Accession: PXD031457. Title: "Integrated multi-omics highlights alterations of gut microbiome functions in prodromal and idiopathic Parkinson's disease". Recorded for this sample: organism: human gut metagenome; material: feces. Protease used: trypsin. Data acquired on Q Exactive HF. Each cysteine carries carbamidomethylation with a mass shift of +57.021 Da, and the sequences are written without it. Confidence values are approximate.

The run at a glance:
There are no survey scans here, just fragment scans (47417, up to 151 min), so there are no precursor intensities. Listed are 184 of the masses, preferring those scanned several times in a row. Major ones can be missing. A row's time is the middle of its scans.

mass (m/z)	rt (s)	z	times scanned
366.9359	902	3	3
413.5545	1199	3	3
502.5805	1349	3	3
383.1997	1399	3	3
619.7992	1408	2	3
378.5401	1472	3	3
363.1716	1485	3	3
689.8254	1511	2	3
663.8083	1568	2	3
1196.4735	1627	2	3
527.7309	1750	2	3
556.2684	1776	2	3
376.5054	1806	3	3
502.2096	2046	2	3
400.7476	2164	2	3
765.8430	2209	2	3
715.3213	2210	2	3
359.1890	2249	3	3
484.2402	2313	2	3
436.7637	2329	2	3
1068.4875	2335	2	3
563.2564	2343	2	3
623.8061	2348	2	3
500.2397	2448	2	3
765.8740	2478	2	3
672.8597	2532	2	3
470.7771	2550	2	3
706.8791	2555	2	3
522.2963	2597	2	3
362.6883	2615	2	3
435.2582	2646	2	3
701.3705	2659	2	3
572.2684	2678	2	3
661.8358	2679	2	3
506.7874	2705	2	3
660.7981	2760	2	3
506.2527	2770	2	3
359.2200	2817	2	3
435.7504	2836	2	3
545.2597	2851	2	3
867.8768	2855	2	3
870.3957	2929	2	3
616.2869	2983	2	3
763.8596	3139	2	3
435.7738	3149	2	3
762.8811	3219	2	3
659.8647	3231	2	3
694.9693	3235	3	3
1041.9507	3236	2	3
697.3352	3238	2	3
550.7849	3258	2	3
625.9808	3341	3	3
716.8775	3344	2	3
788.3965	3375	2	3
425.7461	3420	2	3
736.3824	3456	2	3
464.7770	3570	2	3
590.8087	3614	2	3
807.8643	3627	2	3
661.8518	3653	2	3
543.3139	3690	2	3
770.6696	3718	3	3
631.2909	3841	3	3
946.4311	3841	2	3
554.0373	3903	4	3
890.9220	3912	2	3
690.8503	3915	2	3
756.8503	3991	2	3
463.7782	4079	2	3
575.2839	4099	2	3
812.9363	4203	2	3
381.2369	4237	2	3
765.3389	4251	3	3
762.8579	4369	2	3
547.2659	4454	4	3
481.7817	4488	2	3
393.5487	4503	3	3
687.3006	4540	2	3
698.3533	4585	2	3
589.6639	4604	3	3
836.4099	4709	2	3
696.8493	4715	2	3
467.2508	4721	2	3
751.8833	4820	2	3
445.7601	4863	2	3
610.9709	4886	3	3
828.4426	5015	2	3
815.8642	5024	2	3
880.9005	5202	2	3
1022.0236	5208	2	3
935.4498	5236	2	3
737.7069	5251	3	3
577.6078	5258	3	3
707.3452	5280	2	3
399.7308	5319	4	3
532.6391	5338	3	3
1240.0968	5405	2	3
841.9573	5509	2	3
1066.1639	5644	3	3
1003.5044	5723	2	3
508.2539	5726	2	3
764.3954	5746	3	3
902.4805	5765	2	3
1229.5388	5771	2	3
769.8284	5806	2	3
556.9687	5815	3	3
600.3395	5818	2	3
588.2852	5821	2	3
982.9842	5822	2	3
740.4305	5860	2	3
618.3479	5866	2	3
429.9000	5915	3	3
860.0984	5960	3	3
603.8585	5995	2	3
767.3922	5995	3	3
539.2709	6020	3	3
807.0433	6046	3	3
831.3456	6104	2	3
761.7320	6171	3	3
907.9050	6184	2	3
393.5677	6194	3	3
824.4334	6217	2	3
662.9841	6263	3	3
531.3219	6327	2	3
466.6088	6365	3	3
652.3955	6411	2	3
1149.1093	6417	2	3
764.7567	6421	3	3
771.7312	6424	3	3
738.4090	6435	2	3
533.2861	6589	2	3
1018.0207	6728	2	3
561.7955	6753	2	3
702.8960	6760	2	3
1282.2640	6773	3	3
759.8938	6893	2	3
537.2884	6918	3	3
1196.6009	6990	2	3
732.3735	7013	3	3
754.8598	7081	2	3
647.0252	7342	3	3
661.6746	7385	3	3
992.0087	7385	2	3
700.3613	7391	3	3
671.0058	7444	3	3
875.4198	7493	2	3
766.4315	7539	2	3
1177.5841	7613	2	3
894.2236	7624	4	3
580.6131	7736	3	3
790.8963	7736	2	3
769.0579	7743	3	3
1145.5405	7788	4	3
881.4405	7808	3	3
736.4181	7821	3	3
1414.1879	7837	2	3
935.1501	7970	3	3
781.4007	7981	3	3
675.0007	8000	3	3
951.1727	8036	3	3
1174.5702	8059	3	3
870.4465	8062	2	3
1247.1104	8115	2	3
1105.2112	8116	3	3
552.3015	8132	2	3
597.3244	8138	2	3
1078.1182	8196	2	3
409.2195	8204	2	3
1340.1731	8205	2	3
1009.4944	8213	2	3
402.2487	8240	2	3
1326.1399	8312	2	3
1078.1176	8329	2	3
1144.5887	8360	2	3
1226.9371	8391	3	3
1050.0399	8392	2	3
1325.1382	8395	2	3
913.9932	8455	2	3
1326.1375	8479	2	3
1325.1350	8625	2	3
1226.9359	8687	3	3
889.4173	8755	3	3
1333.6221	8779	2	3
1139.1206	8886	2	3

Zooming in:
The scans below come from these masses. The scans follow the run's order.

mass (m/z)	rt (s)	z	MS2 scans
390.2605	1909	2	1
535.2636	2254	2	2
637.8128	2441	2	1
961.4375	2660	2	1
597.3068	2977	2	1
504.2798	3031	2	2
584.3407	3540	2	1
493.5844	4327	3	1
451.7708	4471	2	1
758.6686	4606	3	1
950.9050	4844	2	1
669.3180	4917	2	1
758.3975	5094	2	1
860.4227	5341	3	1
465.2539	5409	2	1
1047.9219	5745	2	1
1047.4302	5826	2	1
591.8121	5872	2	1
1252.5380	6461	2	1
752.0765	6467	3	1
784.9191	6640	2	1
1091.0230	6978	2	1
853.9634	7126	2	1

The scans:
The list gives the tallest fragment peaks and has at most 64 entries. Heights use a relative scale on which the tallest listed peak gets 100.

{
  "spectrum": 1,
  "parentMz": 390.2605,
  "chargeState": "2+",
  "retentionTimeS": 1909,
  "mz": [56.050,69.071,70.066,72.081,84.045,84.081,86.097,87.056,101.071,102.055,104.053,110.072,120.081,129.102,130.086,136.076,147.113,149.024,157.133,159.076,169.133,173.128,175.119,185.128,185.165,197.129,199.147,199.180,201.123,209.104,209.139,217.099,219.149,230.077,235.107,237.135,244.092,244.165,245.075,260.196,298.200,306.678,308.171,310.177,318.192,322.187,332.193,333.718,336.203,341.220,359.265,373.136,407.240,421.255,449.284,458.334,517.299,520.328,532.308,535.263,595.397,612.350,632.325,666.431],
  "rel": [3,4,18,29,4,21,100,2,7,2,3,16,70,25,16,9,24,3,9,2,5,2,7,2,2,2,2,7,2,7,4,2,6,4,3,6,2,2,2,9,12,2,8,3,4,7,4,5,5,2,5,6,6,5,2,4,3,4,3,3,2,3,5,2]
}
Peak annotations: {"y1 +K": 147.113, "y2 +L": 260.196, "y3 +V": 359.265, "y4 +V": 458.334, "y5 +H": 595.397, "y5²⁺": 298.200, "y6 +A": 666.431, "y6²⁺": 333.718, "b2 +IA": 185.128, "b3 +H": 322.187, "b4 +V": 421.255, "b5 +V": 520.328, "y1-H2O": 129.102, "y1-NH3": 130.086, "a2": 157.133, "internal AH": 209.104, "internal HV-CO": 209.139, "internal HV": 237.135, "internal AHV": 308.171, "internal HVV": 336.203, "internal AHVV": 407.240, "internal HVVL": 449.284, "imm. V": 72.081, "imm. K-NH3": 84.081, "imm. L/I": 86.097, "imm. H": 110.072}
Call: IAHVVLK
Posterior probability: 0.85

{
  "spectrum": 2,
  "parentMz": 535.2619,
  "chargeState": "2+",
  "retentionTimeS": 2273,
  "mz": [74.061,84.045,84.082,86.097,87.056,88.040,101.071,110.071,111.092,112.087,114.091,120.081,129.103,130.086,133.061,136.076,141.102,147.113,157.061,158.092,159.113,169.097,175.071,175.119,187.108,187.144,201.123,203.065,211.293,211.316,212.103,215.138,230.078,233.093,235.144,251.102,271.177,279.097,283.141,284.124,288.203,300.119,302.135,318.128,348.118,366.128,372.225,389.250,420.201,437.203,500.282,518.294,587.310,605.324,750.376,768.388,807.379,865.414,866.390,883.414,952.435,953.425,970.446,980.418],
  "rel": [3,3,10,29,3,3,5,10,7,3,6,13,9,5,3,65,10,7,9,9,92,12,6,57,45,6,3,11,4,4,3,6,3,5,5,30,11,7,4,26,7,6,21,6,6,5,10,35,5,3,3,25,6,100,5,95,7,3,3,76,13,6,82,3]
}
Peak annotations: {"y1 +R": 175.119, "y2 +L": 288.203, "y3 +T": 389.250, "y4 +E": 518.294, "y5 +S": 605.324, "y6 +Y": 768.388, "y7 +D": 883.414, "y8 +S": 970.446, "b2 +VS": 187.108, "b3 +D": 302.135, "y1-NH3": 158.092, "y2-NH3": 271.177, "y3-NH3": 372.225, "y4-H2O": 500.282, "y5-H2O": 587.310, "y6-H2O": 750.376, "y7-NH3": 866.390, "y8-H2O": 952.435, "y8-NH3": 953.425, "b2-H2O": 169.097, "b3-H2O": 284.124, "a2": 159.113, "internal SD-CO": 175.071, "internal TL-CO": 187.144, "internal SD": 203.065, "internal TL": 215.138, "internal YS-H2O": 233.093, "internal YS": 251.102, "internal DY": 279.097, "internal SET-H2O": 300.119, "internal SET": 318.128, "internal SDY-H2O": 348.118, "internal SDY": 366.128, "imm. T": 74.061, "imm. E-H2O": 84.045, "imm. L/I": 86.097, "imm. D": 88.040, "imm. R-NH3": 112.087, "imm. Y": 136.076}
Call: VSDYSETLR
Posterior probability: 0.99

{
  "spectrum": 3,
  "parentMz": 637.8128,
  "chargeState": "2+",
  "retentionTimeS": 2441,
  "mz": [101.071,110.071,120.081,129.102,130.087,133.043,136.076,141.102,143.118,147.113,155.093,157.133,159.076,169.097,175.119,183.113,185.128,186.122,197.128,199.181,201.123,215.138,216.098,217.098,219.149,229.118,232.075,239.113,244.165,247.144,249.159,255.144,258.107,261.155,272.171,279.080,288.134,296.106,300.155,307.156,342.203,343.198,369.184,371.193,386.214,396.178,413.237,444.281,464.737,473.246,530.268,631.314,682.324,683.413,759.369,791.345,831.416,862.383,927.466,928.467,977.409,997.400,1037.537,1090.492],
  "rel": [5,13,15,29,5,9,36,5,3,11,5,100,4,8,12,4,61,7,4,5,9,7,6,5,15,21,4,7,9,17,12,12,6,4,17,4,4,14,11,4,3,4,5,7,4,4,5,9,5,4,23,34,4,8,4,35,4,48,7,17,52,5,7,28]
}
Peak annotations: {"y1 +R": 175.119, "y2 +P": 272.171, "y3 +N": 386.214, "y4 +S": 473.246, "y5 +G": 530.268, "y6 +T": 631.314, "y7 +C": 791.345, "y7²⁺": 396.178, "y8 +A": 862.383, "y9 +D": 977.409, "y10 +L": 1090.492, "b2 +AI": 185.128, "b4 +LD": 413.237, "y2-NH3": 255.144, "y3-NH3": 369.184, "y6-H2O²⁺": 307.156, "a2": 157.133, "internal TG": 159.076, "internal LD-CO": 201.123, "internal LD": 229.118, "internal AC": 232.075, "internal LDA": 300.155, "internal ILD": 342.203, "imm. C(cam)": 133.043}
Call: AILDACTGSNPR
Posterior probability: 0.99

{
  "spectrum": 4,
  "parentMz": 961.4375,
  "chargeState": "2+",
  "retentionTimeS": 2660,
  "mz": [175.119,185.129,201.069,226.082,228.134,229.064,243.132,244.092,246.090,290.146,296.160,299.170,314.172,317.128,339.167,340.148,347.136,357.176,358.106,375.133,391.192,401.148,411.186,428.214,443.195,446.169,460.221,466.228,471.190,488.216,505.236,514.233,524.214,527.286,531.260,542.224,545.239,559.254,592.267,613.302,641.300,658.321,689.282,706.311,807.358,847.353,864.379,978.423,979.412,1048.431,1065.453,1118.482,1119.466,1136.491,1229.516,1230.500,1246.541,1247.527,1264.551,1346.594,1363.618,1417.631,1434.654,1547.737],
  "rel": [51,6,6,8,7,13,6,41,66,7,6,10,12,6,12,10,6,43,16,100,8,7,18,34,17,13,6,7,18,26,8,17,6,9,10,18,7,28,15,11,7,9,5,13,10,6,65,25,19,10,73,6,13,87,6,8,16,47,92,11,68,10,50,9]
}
Peak annotations: {"y1 +R": 175.119, "y2 +D": 290.146, "y3 +T": 391.192, "y4 +N": 505.236, "y5 +S": 592.267, "y6 +N": 706.311, "y7 +T": 807.358, "y8 +G": 864.379, "y9 +N": 978.423, "y10 +S": 1065.453, "y11 +A": 1136.491, "y12 +Q": 1264.551, "y13 +V": 1363.618, "y14 +A": 1434.654, "y15 +L": 1547.737, "b2 +MN": 246.090, "b3 +E": 375.133, "b4 +L": 488.216, "b5 +A": 559.254, "b6 +V": 658.321, "b14": 1417.631, "y6-NH3": 689.282, "y8-NH3": 847.353, "y10-NH3": 1048.431, "y11-H2O": 1118.482, "y11-NH3": 1119.466, "y12-H2O": 1246.541, "y12-NH3": 1247.527, "y13-NH3": 1346.594, "b2-NH3": 229.064, "b3-NH3": 358.106, "b4-NH3": 471.190, "b5-NH3": 542.224, "b6-NH3": 641.300, "a3": 347.136, "a4": 460.221, "a5": 531.260, "internal LA": 185.129, "internal NE-H2O": 226.082, "internal VQ": 228.134, "internal EL": 243.132, "internal NE": 244.092, "internal ELA-H2O": 296.160, "internal AVQ": 299.170, "internal ELA": 314.172, "internal NEL-H2O": 339.167, "internal NEL": 357.176, "internal NELA": 428.214}
Call: MNELAVQASNGTNSNTDR
Posterior probability: 0.99

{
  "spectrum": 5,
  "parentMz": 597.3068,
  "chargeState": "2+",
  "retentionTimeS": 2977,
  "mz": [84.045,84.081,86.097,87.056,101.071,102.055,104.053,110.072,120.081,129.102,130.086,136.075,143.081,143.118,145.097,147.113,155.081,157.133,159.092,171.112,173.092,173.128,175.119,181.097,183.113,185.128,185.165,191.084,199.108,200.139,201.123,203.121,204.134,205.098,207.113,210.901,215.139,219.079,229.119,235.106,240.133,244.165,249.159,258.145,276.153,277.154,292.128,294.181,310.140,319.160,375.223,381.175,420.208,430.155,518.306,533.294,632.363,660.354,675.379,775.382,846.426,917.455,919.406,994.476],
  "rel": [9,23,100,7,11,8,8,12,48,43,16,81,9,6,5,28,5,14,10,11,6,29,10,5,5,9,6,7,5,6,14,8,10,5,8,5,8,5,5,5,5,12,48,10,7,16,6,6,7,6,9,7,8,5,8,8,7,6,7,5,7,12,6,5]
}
Peak annotations: {"y1 +K": 147.113, "y2 +E": 276.153, "y3 +V": 375.223, "y6 +GDI": 660.354, "y7 +D": 775.382, "y8 +A": 846.426, "y9 +A": 917.455, "b2 +LY": 277.154, "y1-H2O": 129.102, "y1-NH3": 130.086, "y2-H2O": 258.145, "a2": 249.159, "internal AA": 143.081, "internal DI-CO": 201.123, "internal YA-CO": 207.113, "internal DI": 229.119, "internal YA": 235.106, "imm. E-H2O": 84.045, "imm. K-NH3": 84.081, "imm. L/I": 86.097, "imm. E": 102.055, "imm. Y": 136.075}
Call: LYAADGDIVEK
Posterior probability: 0.99

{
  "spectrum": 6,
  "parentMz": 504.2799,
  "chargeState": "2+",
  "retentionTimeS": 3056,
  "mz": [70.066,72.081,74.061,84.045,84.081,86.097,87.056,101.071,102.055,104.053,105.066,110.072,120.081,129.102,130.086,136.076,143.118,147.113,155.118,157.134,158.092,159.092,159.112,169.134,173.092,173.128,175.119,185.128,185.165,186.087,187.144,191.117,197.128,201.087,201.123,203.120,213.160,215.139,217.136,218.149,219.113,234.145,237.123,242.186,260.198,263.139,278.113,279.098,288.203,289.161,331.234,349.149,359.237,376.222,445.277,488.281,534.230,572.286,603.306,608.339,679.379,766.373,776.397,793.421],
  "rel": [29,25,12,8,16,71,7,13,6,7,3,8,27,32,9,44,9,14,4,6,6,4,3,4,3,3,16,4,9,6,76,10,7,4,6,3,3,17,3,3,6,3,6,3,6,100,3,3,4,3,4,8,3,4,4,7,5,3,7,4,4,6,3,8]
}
Peak annotations: {"y1 +K": 147.113, "y2 +L": 260.198, "y3 +A": 331.234, "y4 +N": 445.277, "y5 +Y": 608.339, "y6 +A": 679.379, "y7 +N": 793.421, "b2 +TL": 215.139, "y1-H2O": 129.102, "y1-NH3": 130.086, "y2-H2O": 242.186, "y7-NH3": 776.397, "b2-H2O": 197.128, "a1": 74.061, "a2": 187.144, "internal NAY": 349.149, "imm. K-NH3": 84.081, "imm. L/I": 86.097, "imm. N": 87.056, "imm. Y": 136.076}
Call: TLNAYNALK
Posterior probability: 0.99

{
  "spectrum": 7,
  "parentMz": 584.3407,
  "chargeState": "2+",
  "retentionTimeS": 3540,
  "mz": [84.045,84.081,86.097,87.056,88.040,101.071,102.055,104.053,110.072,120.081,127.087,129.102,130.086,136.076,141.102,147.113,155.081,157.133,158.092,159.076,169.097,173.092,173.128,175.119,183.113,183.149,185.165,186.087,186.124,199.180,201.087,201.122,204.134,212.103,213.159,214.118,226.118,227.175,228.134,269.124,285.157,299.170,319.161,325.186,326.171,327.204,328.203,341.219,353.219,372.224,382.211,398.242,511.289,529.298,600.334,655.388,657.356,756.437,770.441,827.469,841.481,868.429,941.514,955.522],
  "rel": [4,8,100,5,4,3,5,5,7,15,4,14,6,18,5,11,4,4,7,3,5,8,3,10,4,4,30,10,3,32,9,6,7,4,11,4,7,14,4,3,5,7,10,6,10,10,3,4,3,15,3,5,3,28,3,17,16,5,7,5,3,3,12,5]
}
Peak annotations: {"y1 +K": 147.113, "y2 +G": 204.134, "y3 +D": 319.161, "y5 +PI": 529.298, "y6 +A": 600.334, "y7 +G": 657.356, "y8 +L": 770.441, "y9 +A": 841.481, "y10 +N": 955.522, "b2 +IV": 213.159, "b3 +N": 327.204, "b4 +A": 398.242, "y1-H2O": 129.102, "y1-NH3": 130.086, "y2-H2O": 186.124, "y5-H2O": 511.289, "a2": 185.165, "internal AP-CO": 141.102, "internal NA-CO": 158.092, "internal AP": 169.097, "internal NA": 186.087, "internal VN": 214.118, "internal GAP": 226.118, "internal VNA": 285.157, "internal NAL": 299.170, "internal PID": 326.171, "imm. K-NH3": 84.081, "imm. L/I": 86.097, "imm. N": 87.056, "imm. D": 88.040}
Call: IVNALGAPIDGK
Posterior probability: 0.99

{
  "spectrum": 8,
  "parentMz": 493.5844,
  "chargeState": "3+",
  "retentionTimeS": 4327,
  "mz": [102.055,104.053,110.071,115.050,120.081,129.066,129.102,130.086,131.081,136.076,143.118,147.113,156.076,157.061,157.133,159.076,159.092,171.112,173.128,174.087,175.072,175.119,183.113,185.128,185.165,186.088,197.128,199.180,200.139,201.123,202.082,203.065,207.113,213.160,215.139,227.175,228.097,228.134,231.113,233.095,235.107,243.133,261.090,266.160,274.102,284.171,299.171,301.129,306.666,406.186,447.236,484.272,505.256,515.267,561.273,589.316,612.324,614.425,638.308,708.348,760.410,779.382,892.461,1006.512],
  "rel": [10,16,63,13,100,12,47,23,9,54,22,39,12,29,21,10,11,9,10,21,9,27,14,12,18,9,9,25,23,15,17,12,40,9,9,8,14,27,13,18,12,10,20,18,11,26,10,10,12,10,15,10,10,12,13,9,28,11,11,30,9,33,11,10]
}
Peak annotations: {"y1 +K": 147.113, "y2 +H": 284.171, "y3 +Y": 447.236, "y4 +N": 561.273, "y5 +F": 708.348, "y6 +A": 779.382, "y7 +L": 892.461, "y8 +N": 1006.512, "b2 +NS": 202.082, "y1-H2O": 129.102, "y1-NH3": 130.086, "y2-H2O": 266.160, "a2": 174.087, "internal ALN": 299.171, "imm. H": 110.071, "imm. F": 120.081, "imm. Y": 136.076}
Call: NSSALNLAFNYHK
Posterior probability: 0.99

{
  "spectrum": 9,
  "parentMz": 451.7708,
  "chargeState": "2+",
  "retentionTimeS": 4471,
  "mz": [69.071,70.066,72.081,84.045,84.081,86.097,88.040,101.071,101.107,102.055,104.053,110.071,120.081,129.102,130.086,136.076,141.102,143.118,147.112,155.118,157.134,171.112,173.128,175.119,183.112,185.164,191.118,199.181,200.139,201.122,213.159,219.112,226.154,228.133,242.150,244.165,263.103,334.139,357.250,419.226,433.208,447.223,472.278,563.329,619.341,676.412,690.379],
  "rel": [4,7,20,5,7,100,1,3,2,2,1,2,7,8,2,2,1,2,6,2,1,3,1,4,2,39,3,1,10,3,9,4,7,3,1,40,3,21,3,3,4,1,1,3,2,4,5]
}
Peak annotations: {"y1 +K": 147.112, "y2 +P": 244.165, "y3 +I": 357.250, "y4 +D": 472.278, "y5 +F": 619.341, "y6 +A": 690.379, "b2 +IV": 213.159, "y1-H2O": 129.102, "y1-NH3": 130.086, "y2-H2O": 226.154, "a2": 185.164, "internal VA-CO": 143.118, "internal VA": 171.112, "internal AF-CO": 191.118, "internal AF": 219.112, "internal FD": 263.103, "internal AFD": 334.139, "internal VAFD": 433.208, "internal AFDI": 447.223, "imm. P": 70.066, "imm. V": 72.081, "imm. K-NH3": 84.081, "imm. L/I": 86.097, "imm. D": 88.040, "imm. K": 101.107, "imm. F": 120.081}
Call: IVAFDIPK
Posterior probability: 0.99

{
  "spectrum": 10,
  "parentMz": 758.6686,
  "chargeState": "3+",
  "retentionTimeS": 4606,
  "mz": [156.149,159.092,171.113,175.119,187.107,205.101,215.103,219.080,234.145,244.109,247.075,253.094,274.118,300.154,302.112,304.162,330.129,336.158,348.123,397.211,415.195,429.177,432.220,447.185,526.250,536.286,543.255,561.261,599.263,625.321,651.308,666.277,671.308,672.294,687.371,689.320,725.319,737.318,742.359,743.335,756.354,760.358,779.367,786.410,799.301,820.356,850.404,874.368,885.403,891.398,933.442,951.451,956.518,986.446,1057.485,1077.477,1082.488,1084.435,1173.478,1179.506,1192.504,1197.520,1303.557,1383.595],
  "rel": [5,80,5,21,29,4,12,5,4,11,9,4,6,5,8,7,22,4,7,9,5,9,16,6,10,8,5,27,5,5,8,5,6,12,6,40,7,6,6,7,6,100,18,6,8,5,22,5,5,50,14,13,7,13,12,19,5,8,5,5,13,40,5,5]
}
Peak annotations: {"y1 +R": 175.119, "y2 +E": 304.162, "y3 +Q": 432.220, "y4 +E": 561.261, "y5 +Q": 689.320, "y6 +A": 760.358, "y7 +M": 891.398, "y8 +W": 1077.477, "y9 +D": 1192.504, "b2 +IG": 171.113, "b3 +E": 300.154, "b5 +VH": 536.286, "b6 +D": 651.308, "b8 +GA": 779.367, "b9 +A": 850.404, "b10 +T": 951.451, "b11 +M": 1082.488, "b12 +D": 1197.520, "b12²⁺": 599.263, "b13 +W": 1383.595, "y3-NH3": 415.195, "y4-H2O": 543.255, "y5-H2O": 671.308, "y5-NH3": 672.294, "y5-H2O²⁺": 336.158, "y6-NH3": 743.335, "y7-NH3": 874.368, "b10-H2O": 933.442, "b12-H2O": 1179.506, "internal MD-CO": 219.080, "internal MD": 247.075, "internal HD": 253.094, "internal DW-CO": 274.118, "internal DW": 302.112, "internal TMD": 348.123, "imm. W": 159.092}
Call: IGEVHDGAATMDWMAQEQER
Posterior probability: 0.99

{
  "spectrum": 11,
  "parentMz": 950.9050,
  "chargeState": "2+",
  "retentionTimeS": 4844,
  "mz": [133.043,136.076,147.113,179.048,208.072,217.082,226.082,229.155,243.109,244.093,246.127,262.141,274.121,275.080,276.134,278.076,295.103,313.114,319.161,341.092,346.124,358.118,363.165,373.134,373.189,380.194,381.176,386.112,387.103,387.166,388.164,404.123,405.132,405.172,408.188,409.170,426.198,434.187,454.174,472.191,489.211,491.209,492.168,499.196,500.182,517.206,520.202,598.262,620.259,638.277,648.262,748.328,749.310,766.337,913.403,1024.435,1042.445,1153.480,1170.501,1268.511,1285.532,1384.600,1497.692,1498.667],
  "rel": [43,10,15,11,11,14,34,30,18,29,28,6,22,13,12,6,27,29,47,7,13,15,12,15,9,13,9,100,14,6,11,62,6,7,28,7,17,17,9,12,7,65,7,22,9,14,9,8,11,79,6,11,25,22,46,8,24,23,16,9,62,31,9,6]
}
Peak annotations: {"y1 +K": 147.113, "y2 +D": 262.141, "y3 +G": 319.161, "y4 +D": 434.187, "y5 +G": 491.209, "y6 +F": 638.277, "y7 +Q": 766.337, "y8 +F": 913.403, "y9 +E": 1042.445, "y10 +Q": 1170.501, "y11 +D": 1285.532, "y12 +V": 1384.600, "y13 +L": 1497.692, "b2 +EN": 244.093, "b3 +C": 404.123, "b4 +L": 517.206, "y7-H2O": 748.328, "y7-NH3": 749.310, "y9-H2O": 1024.435, "y10-NH3": 1153.480, "y11-NH3": 1268.511, "b2-H2O": 226.082, "b3-H2O": 386.112, "b4-H2O": 499.196, "b4-NH3": 500.182, "b5-H2O": 598.262, "a4": 489.211, "internal CL-CO": 246.127, "internal CL": 274.121, "internal NC": 275.080, "internal FQ": 276.134, "internal DQE": 373.134, "internal CLV": 373.189, "internal NCL": 388.164, "internal DQEF": 520.202, "imm. C(cam)": 133.043}
Call: ENCLVDQEFQFGDGDK
Posterior probability: 0.99

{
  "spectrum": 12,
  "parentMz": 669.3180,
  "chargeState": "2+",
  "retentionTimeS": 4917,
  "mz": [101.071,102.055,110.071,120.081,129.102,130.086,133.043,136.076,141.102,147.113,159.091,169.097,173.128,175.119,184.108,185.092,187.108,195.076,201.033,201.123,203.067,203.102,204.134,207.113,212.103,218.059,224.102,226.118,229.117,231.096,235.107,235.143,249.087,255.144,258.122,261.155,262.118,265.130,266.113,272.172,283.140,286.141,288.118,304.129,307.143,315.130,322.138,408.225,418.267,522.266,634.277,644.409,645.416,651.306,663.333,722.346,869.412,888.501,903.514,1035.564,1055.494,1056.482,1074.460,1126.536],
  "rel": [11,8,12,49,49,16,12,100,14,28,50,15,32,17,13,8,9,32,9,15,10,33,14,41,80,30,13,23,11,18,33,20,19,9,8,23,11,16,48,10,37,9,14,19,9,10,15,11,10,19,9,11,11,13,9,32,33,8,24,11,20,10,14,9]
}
Peak annotations: {"y1 +K": 147.113, "y2 +N": 261.155, "y3 +F": 408.225, "y4 +N": 522.266, "y5 +E": 651.306, "y6 +A": 722.346, "y7 +F": 869.412, "y8 +W": 1055.494, "y9 +A": 1126.536, "b2 +NP": 212.103, "b3 +A": 283.140, "y1-H2O": 129.102, "y1-NH3": 130.086, "y5-NH3": 634.277, "b2-NH3": 195.076, "b3-H2O": 265.130, "b3-NH3": 266.113, "a2": 184.108, "a3": 255.144, "internal PA-CO": 141.102, "internal PA": 169.097, "internal AW": 258.122, "internal NF": 262.118, "internal AEN": 315.130, "imm. E": 102.055, "imm. F": 120.081, "imm. W": 159.091}
Call: NPAWFAENFNK
Posterior probability: 0.99

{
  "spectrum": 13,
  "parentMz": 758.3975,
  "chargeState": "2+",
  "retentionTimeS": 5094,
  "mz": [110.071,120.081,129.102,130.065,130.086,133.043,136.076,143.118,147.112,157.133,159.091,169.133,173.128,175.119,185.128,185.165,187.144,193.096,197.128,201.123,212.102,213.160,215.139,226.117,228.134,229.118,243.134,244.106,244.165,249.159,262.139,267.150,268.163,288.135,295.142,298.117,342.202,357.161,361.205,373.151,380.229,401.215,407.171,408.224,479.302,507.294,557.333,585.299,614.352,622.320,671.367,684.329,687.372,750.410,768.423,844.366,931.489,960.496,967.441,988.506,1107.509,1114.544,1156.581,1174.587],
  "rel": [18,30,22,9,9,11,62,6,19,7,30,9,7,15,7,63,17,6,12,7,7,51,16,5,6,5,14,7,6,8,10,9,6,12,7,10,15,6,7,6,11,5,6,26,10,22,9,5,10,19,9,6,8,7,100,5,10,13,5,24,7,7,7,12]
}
Peak annotations: {"y1 +K": 147.112, "y2 +D": 262.139, "y3 +V": 361.205, "y5 +PV": 557.333, "y6 +G": 614.352, "y7 +G": 671.367, "y8 +P": 768.423, "y9 +Y": 931.489, "y10 +G": 988.506, "y11 +W": 1174.587, "b2 +VL": 213.160, "b3 +E": 342.202, "b5 +WG": 585.299, "y1-H2O": 129.102, "y1-NH3": 130.086, "y8-H2O": 750.410, "y11-H2O": 1156.581, "a2": 185.165, "internal PV-CO": 169.133, "internal PV": 197.128, "internal PGG": 212.102, "internal LE-CO": 215.139, "internal LE": 243.134, "internal WG": 244.106, "internal EWG": 373.151, "internal WGY": 407.171, "internal PGGPV": 408.224, "internal PGGPVV": 507.294, "imm. Y": 136.076, "imm. W": 159.091}
Call: VLEWGYPGGPVVDK
Posterior probability: 0.99

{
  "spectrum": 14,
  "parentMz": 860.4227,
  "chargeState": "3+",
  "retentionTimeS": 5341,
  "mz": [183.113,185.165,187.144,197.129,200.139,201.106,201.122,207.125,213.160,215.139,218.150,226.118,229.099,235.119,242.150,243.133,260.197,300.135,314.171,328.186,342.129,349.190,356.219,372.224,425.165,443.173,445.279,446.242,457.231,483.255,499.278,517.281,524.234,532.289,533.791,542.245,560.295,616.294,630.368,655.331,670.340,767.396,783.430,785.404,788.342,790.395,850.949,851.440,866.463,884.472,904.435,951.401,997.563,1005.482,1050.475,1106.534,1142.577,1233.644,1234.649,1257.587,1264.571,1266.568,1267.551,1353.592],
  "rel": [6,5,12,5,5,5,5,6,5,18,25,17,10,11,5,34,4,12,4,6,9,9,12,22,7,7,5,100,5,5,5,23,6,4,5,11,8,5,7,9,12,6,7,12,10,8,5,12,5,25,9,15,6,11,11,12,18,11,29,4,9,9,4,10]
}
Peak annotations: no assignments
Call: unidentified

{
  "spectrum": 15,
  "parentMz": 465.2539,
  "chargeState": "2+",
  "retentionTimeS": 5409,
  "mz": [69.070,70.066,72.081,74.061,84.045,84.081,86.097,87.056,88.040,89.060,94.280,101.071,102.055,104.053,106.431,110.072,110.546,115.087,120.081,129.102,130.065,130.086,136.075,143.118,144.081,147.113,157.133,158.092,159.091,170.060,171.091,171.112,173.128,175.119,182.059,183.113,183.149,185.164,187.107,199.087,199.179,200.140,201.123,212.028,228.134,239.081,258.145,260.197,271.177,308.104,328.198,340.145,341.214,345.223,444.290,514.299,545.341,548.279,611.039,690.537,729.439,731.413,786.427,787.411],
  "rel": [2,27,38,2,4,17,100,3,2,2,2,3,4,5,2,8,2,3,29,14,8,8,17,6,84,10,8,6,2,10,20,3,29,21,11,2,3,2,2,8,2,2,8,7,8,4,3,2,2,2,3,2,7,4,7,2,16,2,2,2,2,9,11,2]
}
Peak annotations: no assignments
Call: unidentified

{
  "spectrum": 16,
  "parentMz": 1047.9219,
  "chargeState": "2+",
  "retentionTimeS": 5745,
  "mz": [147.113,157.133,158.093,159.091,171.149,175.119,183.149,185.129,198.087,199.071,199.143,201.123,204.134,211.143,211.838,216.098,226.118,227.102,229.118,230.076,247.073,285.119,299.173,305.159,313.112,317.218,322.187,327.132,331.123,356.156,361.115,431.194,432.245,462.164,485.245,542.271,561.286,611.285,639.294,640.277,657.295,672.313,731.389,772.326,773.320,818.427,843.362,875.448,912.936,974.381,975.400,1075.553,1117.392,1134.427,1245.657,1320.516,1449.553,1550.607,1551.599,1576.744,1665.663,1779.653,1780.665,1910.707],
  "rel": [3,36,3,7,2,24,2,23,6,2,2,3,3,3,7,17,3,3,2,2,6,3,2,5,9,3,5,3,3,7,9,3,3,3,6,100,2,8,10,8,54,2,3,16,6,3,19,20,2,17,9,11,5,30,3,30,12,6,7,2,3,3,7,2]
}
Peak annotations: {"y1 +R": 175.119, "y2 +F": 322.187, "y3 +Y": 485.245, "y4 +G": 542.271, "y5 +N[+0.9840]": 657.295, "y6 +D": 772.326, "y7 +A": 843.362, "y9 +CM": 1134.427, "y10 +W": 1320.516, "y11 +E": 1449.553, "y12 +T": 1550.607, "y14 +DN": 1779.653, "y15 +M": 1910.707, "b2 +AI": 185.129, "b4 +MD": 431.194, "y1-NH3": 158.093, "y2-NH3": 305.159, "y5-NH3": 640.277, "y9-NH3": 1117.392, "a2": 157.133, "internal NT-H2O": 198.087, "internal NT": 216.098, "internal DN": 230.076, "internal MD": 247.073, "internal DNT-H2O": 313.112, "internal DNT": 331.123, "internal MDN": 361.115, "internal MDNT": 462.164, "imm. W": 159.091, "y12 13C": 1551.599, "y14 13C": 1780.665}
Call: AIMDNTEWCMADN[+0.9840]GYFR
Posterior probability: 0.99

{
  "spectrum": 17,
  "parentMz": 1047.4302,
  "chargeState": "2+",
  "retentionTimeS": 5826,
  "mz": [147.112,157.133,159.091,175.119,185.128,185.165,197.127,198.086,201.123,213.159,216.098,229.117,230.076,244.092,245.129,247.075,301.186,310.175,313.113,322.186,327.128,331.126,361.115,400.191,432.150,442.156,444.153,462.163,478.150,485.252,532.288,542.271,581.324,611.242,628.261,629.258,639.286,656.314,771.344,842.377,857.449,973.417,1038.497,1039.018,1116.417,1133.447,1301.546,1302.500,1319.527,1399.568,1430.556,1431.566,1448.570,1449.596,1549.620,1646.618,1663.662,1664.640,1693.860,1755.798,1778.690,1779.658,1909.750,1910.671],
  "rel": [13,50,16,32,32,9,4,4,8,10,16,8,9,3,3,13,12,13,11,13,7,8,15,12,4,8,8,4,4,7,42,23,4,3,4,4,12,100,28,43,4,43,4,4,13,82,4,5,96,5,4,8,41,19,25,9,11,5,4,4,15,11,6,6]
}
Relative to scan 16, this peptide measures about 0.98 Da lighter. Shared peaks include that scan's b2, y1, y2, y3 and y4. Moved by the same mass: that scan's y5 to 656.314, y6 to 771.344, y7 to 842.377, y9 to 1133.447, y10 to 1319.527.
Peak annotations: {"y1 +R": 175.119, "y2 +F": 322.186, "y3 +Y": 485.252, "y4 +G": 542.271, "y5 +N": 656.314, "y6 +D": 771.344, "y7 +A": 842.377, "y8 +M": 973.417, "y9 +C": 1133.447, "y10 +W": 1319.527, "y11 +E": 1448.570, "y12 +T": 1549.620, "y13 +N": 1663.662, "y14 +D": 1778.690, "b2 +AI": 185.128, "y5-NH3": 639.286, "y9-NH3": 1116.417, "y10-NH3": 1302.500, "y11-H2O": 1430.556, "b6-NH3": 629.258, "a2": 157.133, "internal NT-H2O": 198.086, "internal NT": 216.098, "internal DN": 230.076, "internal IM": 245.129, "internal MD": 247.075, "internal DNT-H2O": 313.113, "internal DNT": 331.126, "internal MDN": 361.115, "internal MDNT": 462.163, "imm. W": 159.091}
Call: AIMDNTEWCMADNGYFR
Posterior probability: 0.99

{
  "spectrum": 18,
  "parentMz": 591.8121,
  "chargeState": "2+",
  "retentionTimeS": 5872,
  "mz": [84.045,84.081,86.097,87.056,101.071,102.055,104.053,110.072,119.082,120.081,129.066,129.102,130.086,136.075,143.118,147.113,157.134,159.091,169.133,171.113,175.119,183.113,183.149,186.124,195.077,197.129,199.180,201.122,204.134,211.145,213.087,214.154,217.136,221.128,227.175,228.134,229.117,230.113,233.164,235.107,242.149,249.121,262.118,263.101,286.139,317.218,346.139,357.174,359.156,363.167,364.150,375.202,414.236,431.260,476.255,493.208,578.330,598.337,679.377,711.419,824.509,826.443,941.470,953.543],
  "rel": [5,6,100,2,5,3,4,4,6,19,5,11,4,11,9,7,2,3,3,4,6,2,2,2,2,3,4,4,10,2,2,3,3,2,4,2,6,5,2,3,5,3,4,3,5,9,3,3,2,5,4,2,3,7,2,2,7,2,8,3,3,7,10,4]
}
Peak annotations: {"y1 +K": 147.113, "y2 +G": 204.134, "y3 +L": 317.218, "y4 +N": 431.260, "y5 +F": 578.330, "y6 +T": 679.377, "y7 +F": 826.443, "y8 +D": 941.470, "b2 +AG": 129.066, "b3 +I": 242.149, "b4 +D": 357.174, "y1-H2O": 129.102, "y1-NH3": 130.086, "y2-H2O": 186.124, "y4-NH3": 414.236, "a2": 101.071, "a3": 214.154, "internal GI-CO": 143.118, "internal GI": 171.113, "internal ID-CO": 201.122, "internal FT-CO": 221.128, "internal NL": 228.134, "internal ID": 229.117, "internal DF-CO": 235.107, "internal FT": 249.121, "internal FN": 262.118, "internal DF": 263.101, "internal GID": 286.139, "internal DFT-H2O": 346.139, "internal TFN": 363.167, "internal DFT": 364.150, "internal FNL": 375.202, "imm. K-NH3": 84.081, "imm. L/I": 86.097, "imm. N": 87.056, "imm. F": 120.081}
Call: AGIDFTFNLGK
Posterior probability: 0.99
Probably mixed in: TQEILYFLR, 2+, precursor 591.83. Ions: y1 175.119, b2 230.113, b3 359.156, y4 598.337, y5 711.419, y7 953.543

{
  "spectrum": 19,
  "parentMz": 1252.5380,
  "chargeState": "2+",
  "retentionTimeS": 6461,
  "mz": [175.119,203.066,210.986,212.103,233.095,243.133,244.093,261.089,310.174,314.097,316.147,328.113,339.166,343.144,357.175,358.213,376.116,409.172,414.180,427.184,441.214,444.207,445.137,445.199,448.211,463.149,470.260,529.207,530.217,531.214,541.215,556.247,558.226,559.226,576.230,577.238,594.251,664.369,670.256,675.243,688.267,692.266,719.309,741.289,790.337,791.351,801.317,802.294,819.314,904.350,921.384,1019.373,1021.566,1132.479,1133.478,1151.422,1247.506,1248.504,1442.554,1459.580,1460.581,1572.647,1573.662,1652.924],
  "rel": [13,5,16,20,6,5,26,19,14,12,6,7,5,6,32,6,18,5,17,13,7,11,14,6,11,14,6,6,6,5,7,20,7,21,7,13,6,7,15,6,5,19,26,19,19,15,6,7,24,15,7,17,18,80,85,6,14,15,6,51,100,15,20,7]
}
Peak annotations: {"y2 +YK": 310.174, "y3 +M": 441.214, "y4 +D": 556.247, "y5 +Y": 719.309, "y6 +A": 790.337, "b4": 463.149, "b5 +L": 576.230, "b7 +NE": 819.314, "b4-H2O": 445.137, "b5-H2O": 558.226, "b7-NH3": 802.294, "b5-H2O 13C": 559.226, "b5 13C": 577.238}
Call: MDDTLNEIIPDDPN[+0.9840]QAYDMYK isolated at M+2
Posterior probability: 0.60
Alternatives: MDDTLNEIIPDDPNQ[+0.9840]AYDMYK isolated at M+2, 0.25

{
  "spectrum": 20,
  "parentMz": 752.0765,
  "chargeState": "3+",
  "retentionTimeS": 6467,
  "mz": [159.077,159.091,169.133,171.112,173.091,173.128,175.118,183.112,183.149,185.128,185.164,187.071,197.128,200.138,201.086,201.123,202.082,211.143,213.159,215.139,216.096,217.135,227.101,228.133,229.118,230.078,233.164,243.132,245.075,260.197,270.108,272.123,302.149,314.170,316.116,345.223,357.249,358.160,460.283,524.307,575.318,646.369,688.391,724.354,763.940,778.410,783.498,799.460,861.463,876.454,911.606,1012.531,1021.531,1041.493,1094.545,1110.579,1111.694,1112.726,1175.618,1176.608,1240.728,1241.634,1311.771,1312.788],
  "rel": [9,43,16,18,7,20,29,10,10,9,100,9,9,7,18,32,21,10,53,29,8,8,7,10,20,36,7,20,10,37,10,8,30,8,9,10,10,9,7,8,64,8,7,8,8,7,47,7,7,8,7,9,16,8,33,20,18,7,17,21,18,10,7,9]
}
Peak annotations: {"y2 +IK": 260.197, "y4 +AE": 460.283, "y7 +PIL": 783.498, "y8 +K": 911.606, "y10 +SL": 1111.694, "y11 +E": 1240.728, "y12 +A": 1311.771, "y14²⁺ +NT": 763.940, "y15²⁺ +A": 799.460, "y19²⁺": 1021.531, "b2 +VL": 213.159, "y19-H2O²⁺": 1012.531, "a2": 185.164, "internal AEA": 272.123, "internal LAE": 314.170, "internal EDA": 316.116, "internal LED": 358.160, "internal PILAE": 524.307}
Call: VLEDAEANTAESLKPILAEIK
Posterior probability: 0.99

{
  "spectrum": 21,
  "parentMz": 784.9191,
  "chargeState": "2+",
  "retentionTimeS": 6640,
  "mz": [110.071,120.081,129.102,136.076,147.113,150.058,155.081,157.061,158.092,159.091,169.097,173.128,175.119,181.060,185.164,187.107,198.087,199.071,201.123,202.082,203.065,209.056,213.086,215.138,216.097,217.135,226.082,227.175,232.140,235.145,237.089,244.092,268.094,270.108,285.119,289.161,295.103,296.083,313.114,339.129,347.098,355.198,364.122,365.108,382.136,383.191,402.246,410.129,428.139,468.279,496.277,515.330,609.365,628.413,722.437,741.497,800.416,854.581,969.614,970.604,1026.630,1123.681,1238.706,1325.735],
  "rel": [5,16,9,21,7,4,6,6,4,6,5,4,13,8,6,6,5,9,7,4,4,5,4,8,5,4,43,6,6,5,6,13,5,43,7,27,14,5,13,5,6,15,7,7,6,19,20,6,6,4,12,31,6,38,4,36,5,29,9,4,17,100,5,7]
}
Peak annotations: {"y1 +R": 175.119, "y2 +G": 232.140, "y3 +G": 289.161, "y4 +L": 402.246, "y5 +L": 515.330, "y6 +I": 628.413, "y7 +I": 741.497, "y8 +I": 854.581, "y9 +D": 969.614, "y10 +G": 1026.630, "y11 +P": 1123.681, "y12 +D": 1238.706, "y13 +S": 1325.735, "b2 +EN": 244.092, "y1-NH3": 158.092, "b2-H2O": 226.082, "b3-H2O": 313.114, "b4-H2O": 428.139, "a2": 216.097, "internal PG": 155.081, "internal NS": 202.082, "internal SD": 203.065, "internal DP": 213.086, "internal II": 227.175, "internal DPG": 270.108, "internal PGDI": 383.191, "internal PGDII": 496.277}
Call: ENSDPGDIIILLGGR
Posterior probability: 0.99

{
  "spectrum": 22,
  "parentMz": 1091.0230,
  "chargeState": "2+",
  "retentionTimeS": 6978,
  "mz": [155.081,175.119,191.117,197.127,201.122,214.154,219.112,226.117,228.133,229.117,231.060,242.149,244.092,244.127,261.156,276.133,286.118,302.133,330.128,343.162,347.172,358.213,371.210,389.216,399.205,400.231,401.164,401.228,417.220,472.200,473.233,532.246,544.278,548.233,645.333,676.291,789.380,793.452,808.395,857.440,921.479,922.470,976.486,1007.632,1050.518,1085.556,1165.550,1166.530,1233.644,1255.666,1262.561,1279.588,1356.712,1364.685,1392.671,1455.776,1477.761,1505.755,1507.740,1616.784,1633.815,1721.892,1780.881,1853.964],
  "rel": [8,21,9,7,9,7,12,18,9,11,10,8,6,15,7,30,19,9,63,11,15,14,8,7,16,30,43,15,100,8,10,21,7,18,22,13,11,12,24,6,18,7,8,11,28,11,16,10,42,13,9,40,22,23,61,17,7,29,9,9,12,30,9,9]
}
Peak annotations: {"y1 +R": 175.119, "y4 +GNA": 417.220, "y5 +D": 532.246, "y6 +L": 645.333, "y7 +Y": 808.395, "y8 +L": 921.479, "y9 +E": 1050.518, "y10 +D": 1165.550, "y11 +N": 1279.588, "y12 +I": 1392.671, "y13 +I": 1505.755, "y14 +Q": 1633.815, "y15 +F": 1780.881, "b2 +DD": 231.060, "b3 +V": 330.128, "b4 +A": 401.164, "b5 +F": 548.233, "b6 +Q": 676.291, "b7 +I": 789.380, "y11-NH3": 1262.561, "y14-NH3": 1616.784, "a3": 302.133, "internal AF-CO": 191.117, "internal LD-CO": 201.122, "internal QI-CO": 214.154, "internal AF": 219.112, "internal IN": 228.133, "internal LD": 229.117, "internal QI": 242.149, "internal FQ": 276.133, "internal IND": 343.162, "internal AFQ": 347.172, "internal FQI": 389.216, "internal INDE": 472.200}
Call: DDVAFQIINDELYLDGNAR
Posterior probability: 0.99

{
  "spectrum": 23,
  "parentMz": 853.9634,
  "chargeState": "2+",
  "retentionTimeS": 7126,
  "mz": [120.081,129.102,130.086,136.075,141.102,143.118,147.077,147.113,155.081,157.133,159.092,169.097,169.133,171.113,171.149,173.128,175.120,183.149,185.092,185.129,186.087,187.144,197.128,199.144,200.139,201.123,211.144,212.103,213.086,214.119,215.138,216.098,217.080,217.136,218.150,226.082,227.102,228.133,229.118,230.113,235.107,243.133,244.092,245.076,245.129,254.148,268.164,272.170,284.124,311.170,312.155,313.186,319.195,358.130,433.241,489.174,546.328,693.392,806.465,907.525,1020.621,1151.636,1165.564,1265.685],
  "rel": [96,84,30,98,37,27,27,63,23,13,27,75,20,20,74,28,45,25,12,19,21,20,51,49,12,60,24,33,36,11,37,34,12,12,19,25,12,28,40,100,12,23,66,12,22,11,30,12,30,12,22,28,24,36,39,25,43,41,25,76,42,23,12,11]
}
Peak annotations: {"y1 +K": 147.113, "y2 +A": 218.150, "y3 +T": 319.195, "y4 +N": 433.241, "y5 +L": 546.328, "y6 +F": 693.392, "y7 +L": 806.465, "y8 +T": 907.525, "y9 +I": 1020.621, "y10 +M": 1151.636, "y11 +N": 1265.685, "b2 +VV": 199.144, "b3 +N": 313.186, "y1-H2O": 129.102, "y1-NH3": 130.086, "y2-H2O": 200.139, "y2-NH3": 201.123, "a2": 171.149, "internal NENM": 489.174, "imm. F": 120.081}
Call: VVNENMITLFLNTAK
Posterior probability: 0.99

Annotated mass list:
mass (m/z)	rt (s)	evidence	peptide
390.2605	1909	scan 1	IAHVVLK
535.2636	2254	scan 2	VSDYSETLR
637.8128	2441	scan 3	AILDACTGSNPR
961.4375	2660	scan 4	MNELAVQASNGTNSNTDR
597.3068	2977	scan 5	LYAADGDIVEK
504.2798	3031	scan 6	TLNAYNALK
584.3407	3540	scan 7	IVNALGAPIDGK
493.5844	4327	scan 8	NSSALNLAFNYHK
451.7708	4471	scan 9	IVAFDIPK
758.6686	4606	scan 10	IGEVHDGAATMDWMAQEQER
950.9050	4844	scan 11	ENCLVDQEFQFGDGDK
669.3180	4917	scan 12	NPAWFAENFNK
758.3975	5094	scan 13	VLEWGYPGGPVVDK
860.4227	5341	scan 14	unassigned
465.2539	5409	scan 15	unassigned
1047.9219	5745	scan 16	AIMDNTEWCMADN[+0.9840]GYFR
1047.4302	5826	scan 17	AIMDNTEWCMADNGYFR
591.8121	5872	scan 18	AGIDFTFNLGK
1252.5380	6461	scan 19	MDDTLNEIIPDDPN[+0.9840]QAYDMYK isolated at M+2 (uncertain)
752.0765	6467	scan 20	VLEDAEANTAESLKPILAEIK
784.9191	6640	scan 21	ENSDPGDIIILLGGR
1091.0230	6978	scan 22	DDVAFQIINDELYLDGNAR
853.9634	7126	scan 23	VVNENMITLFLNTAK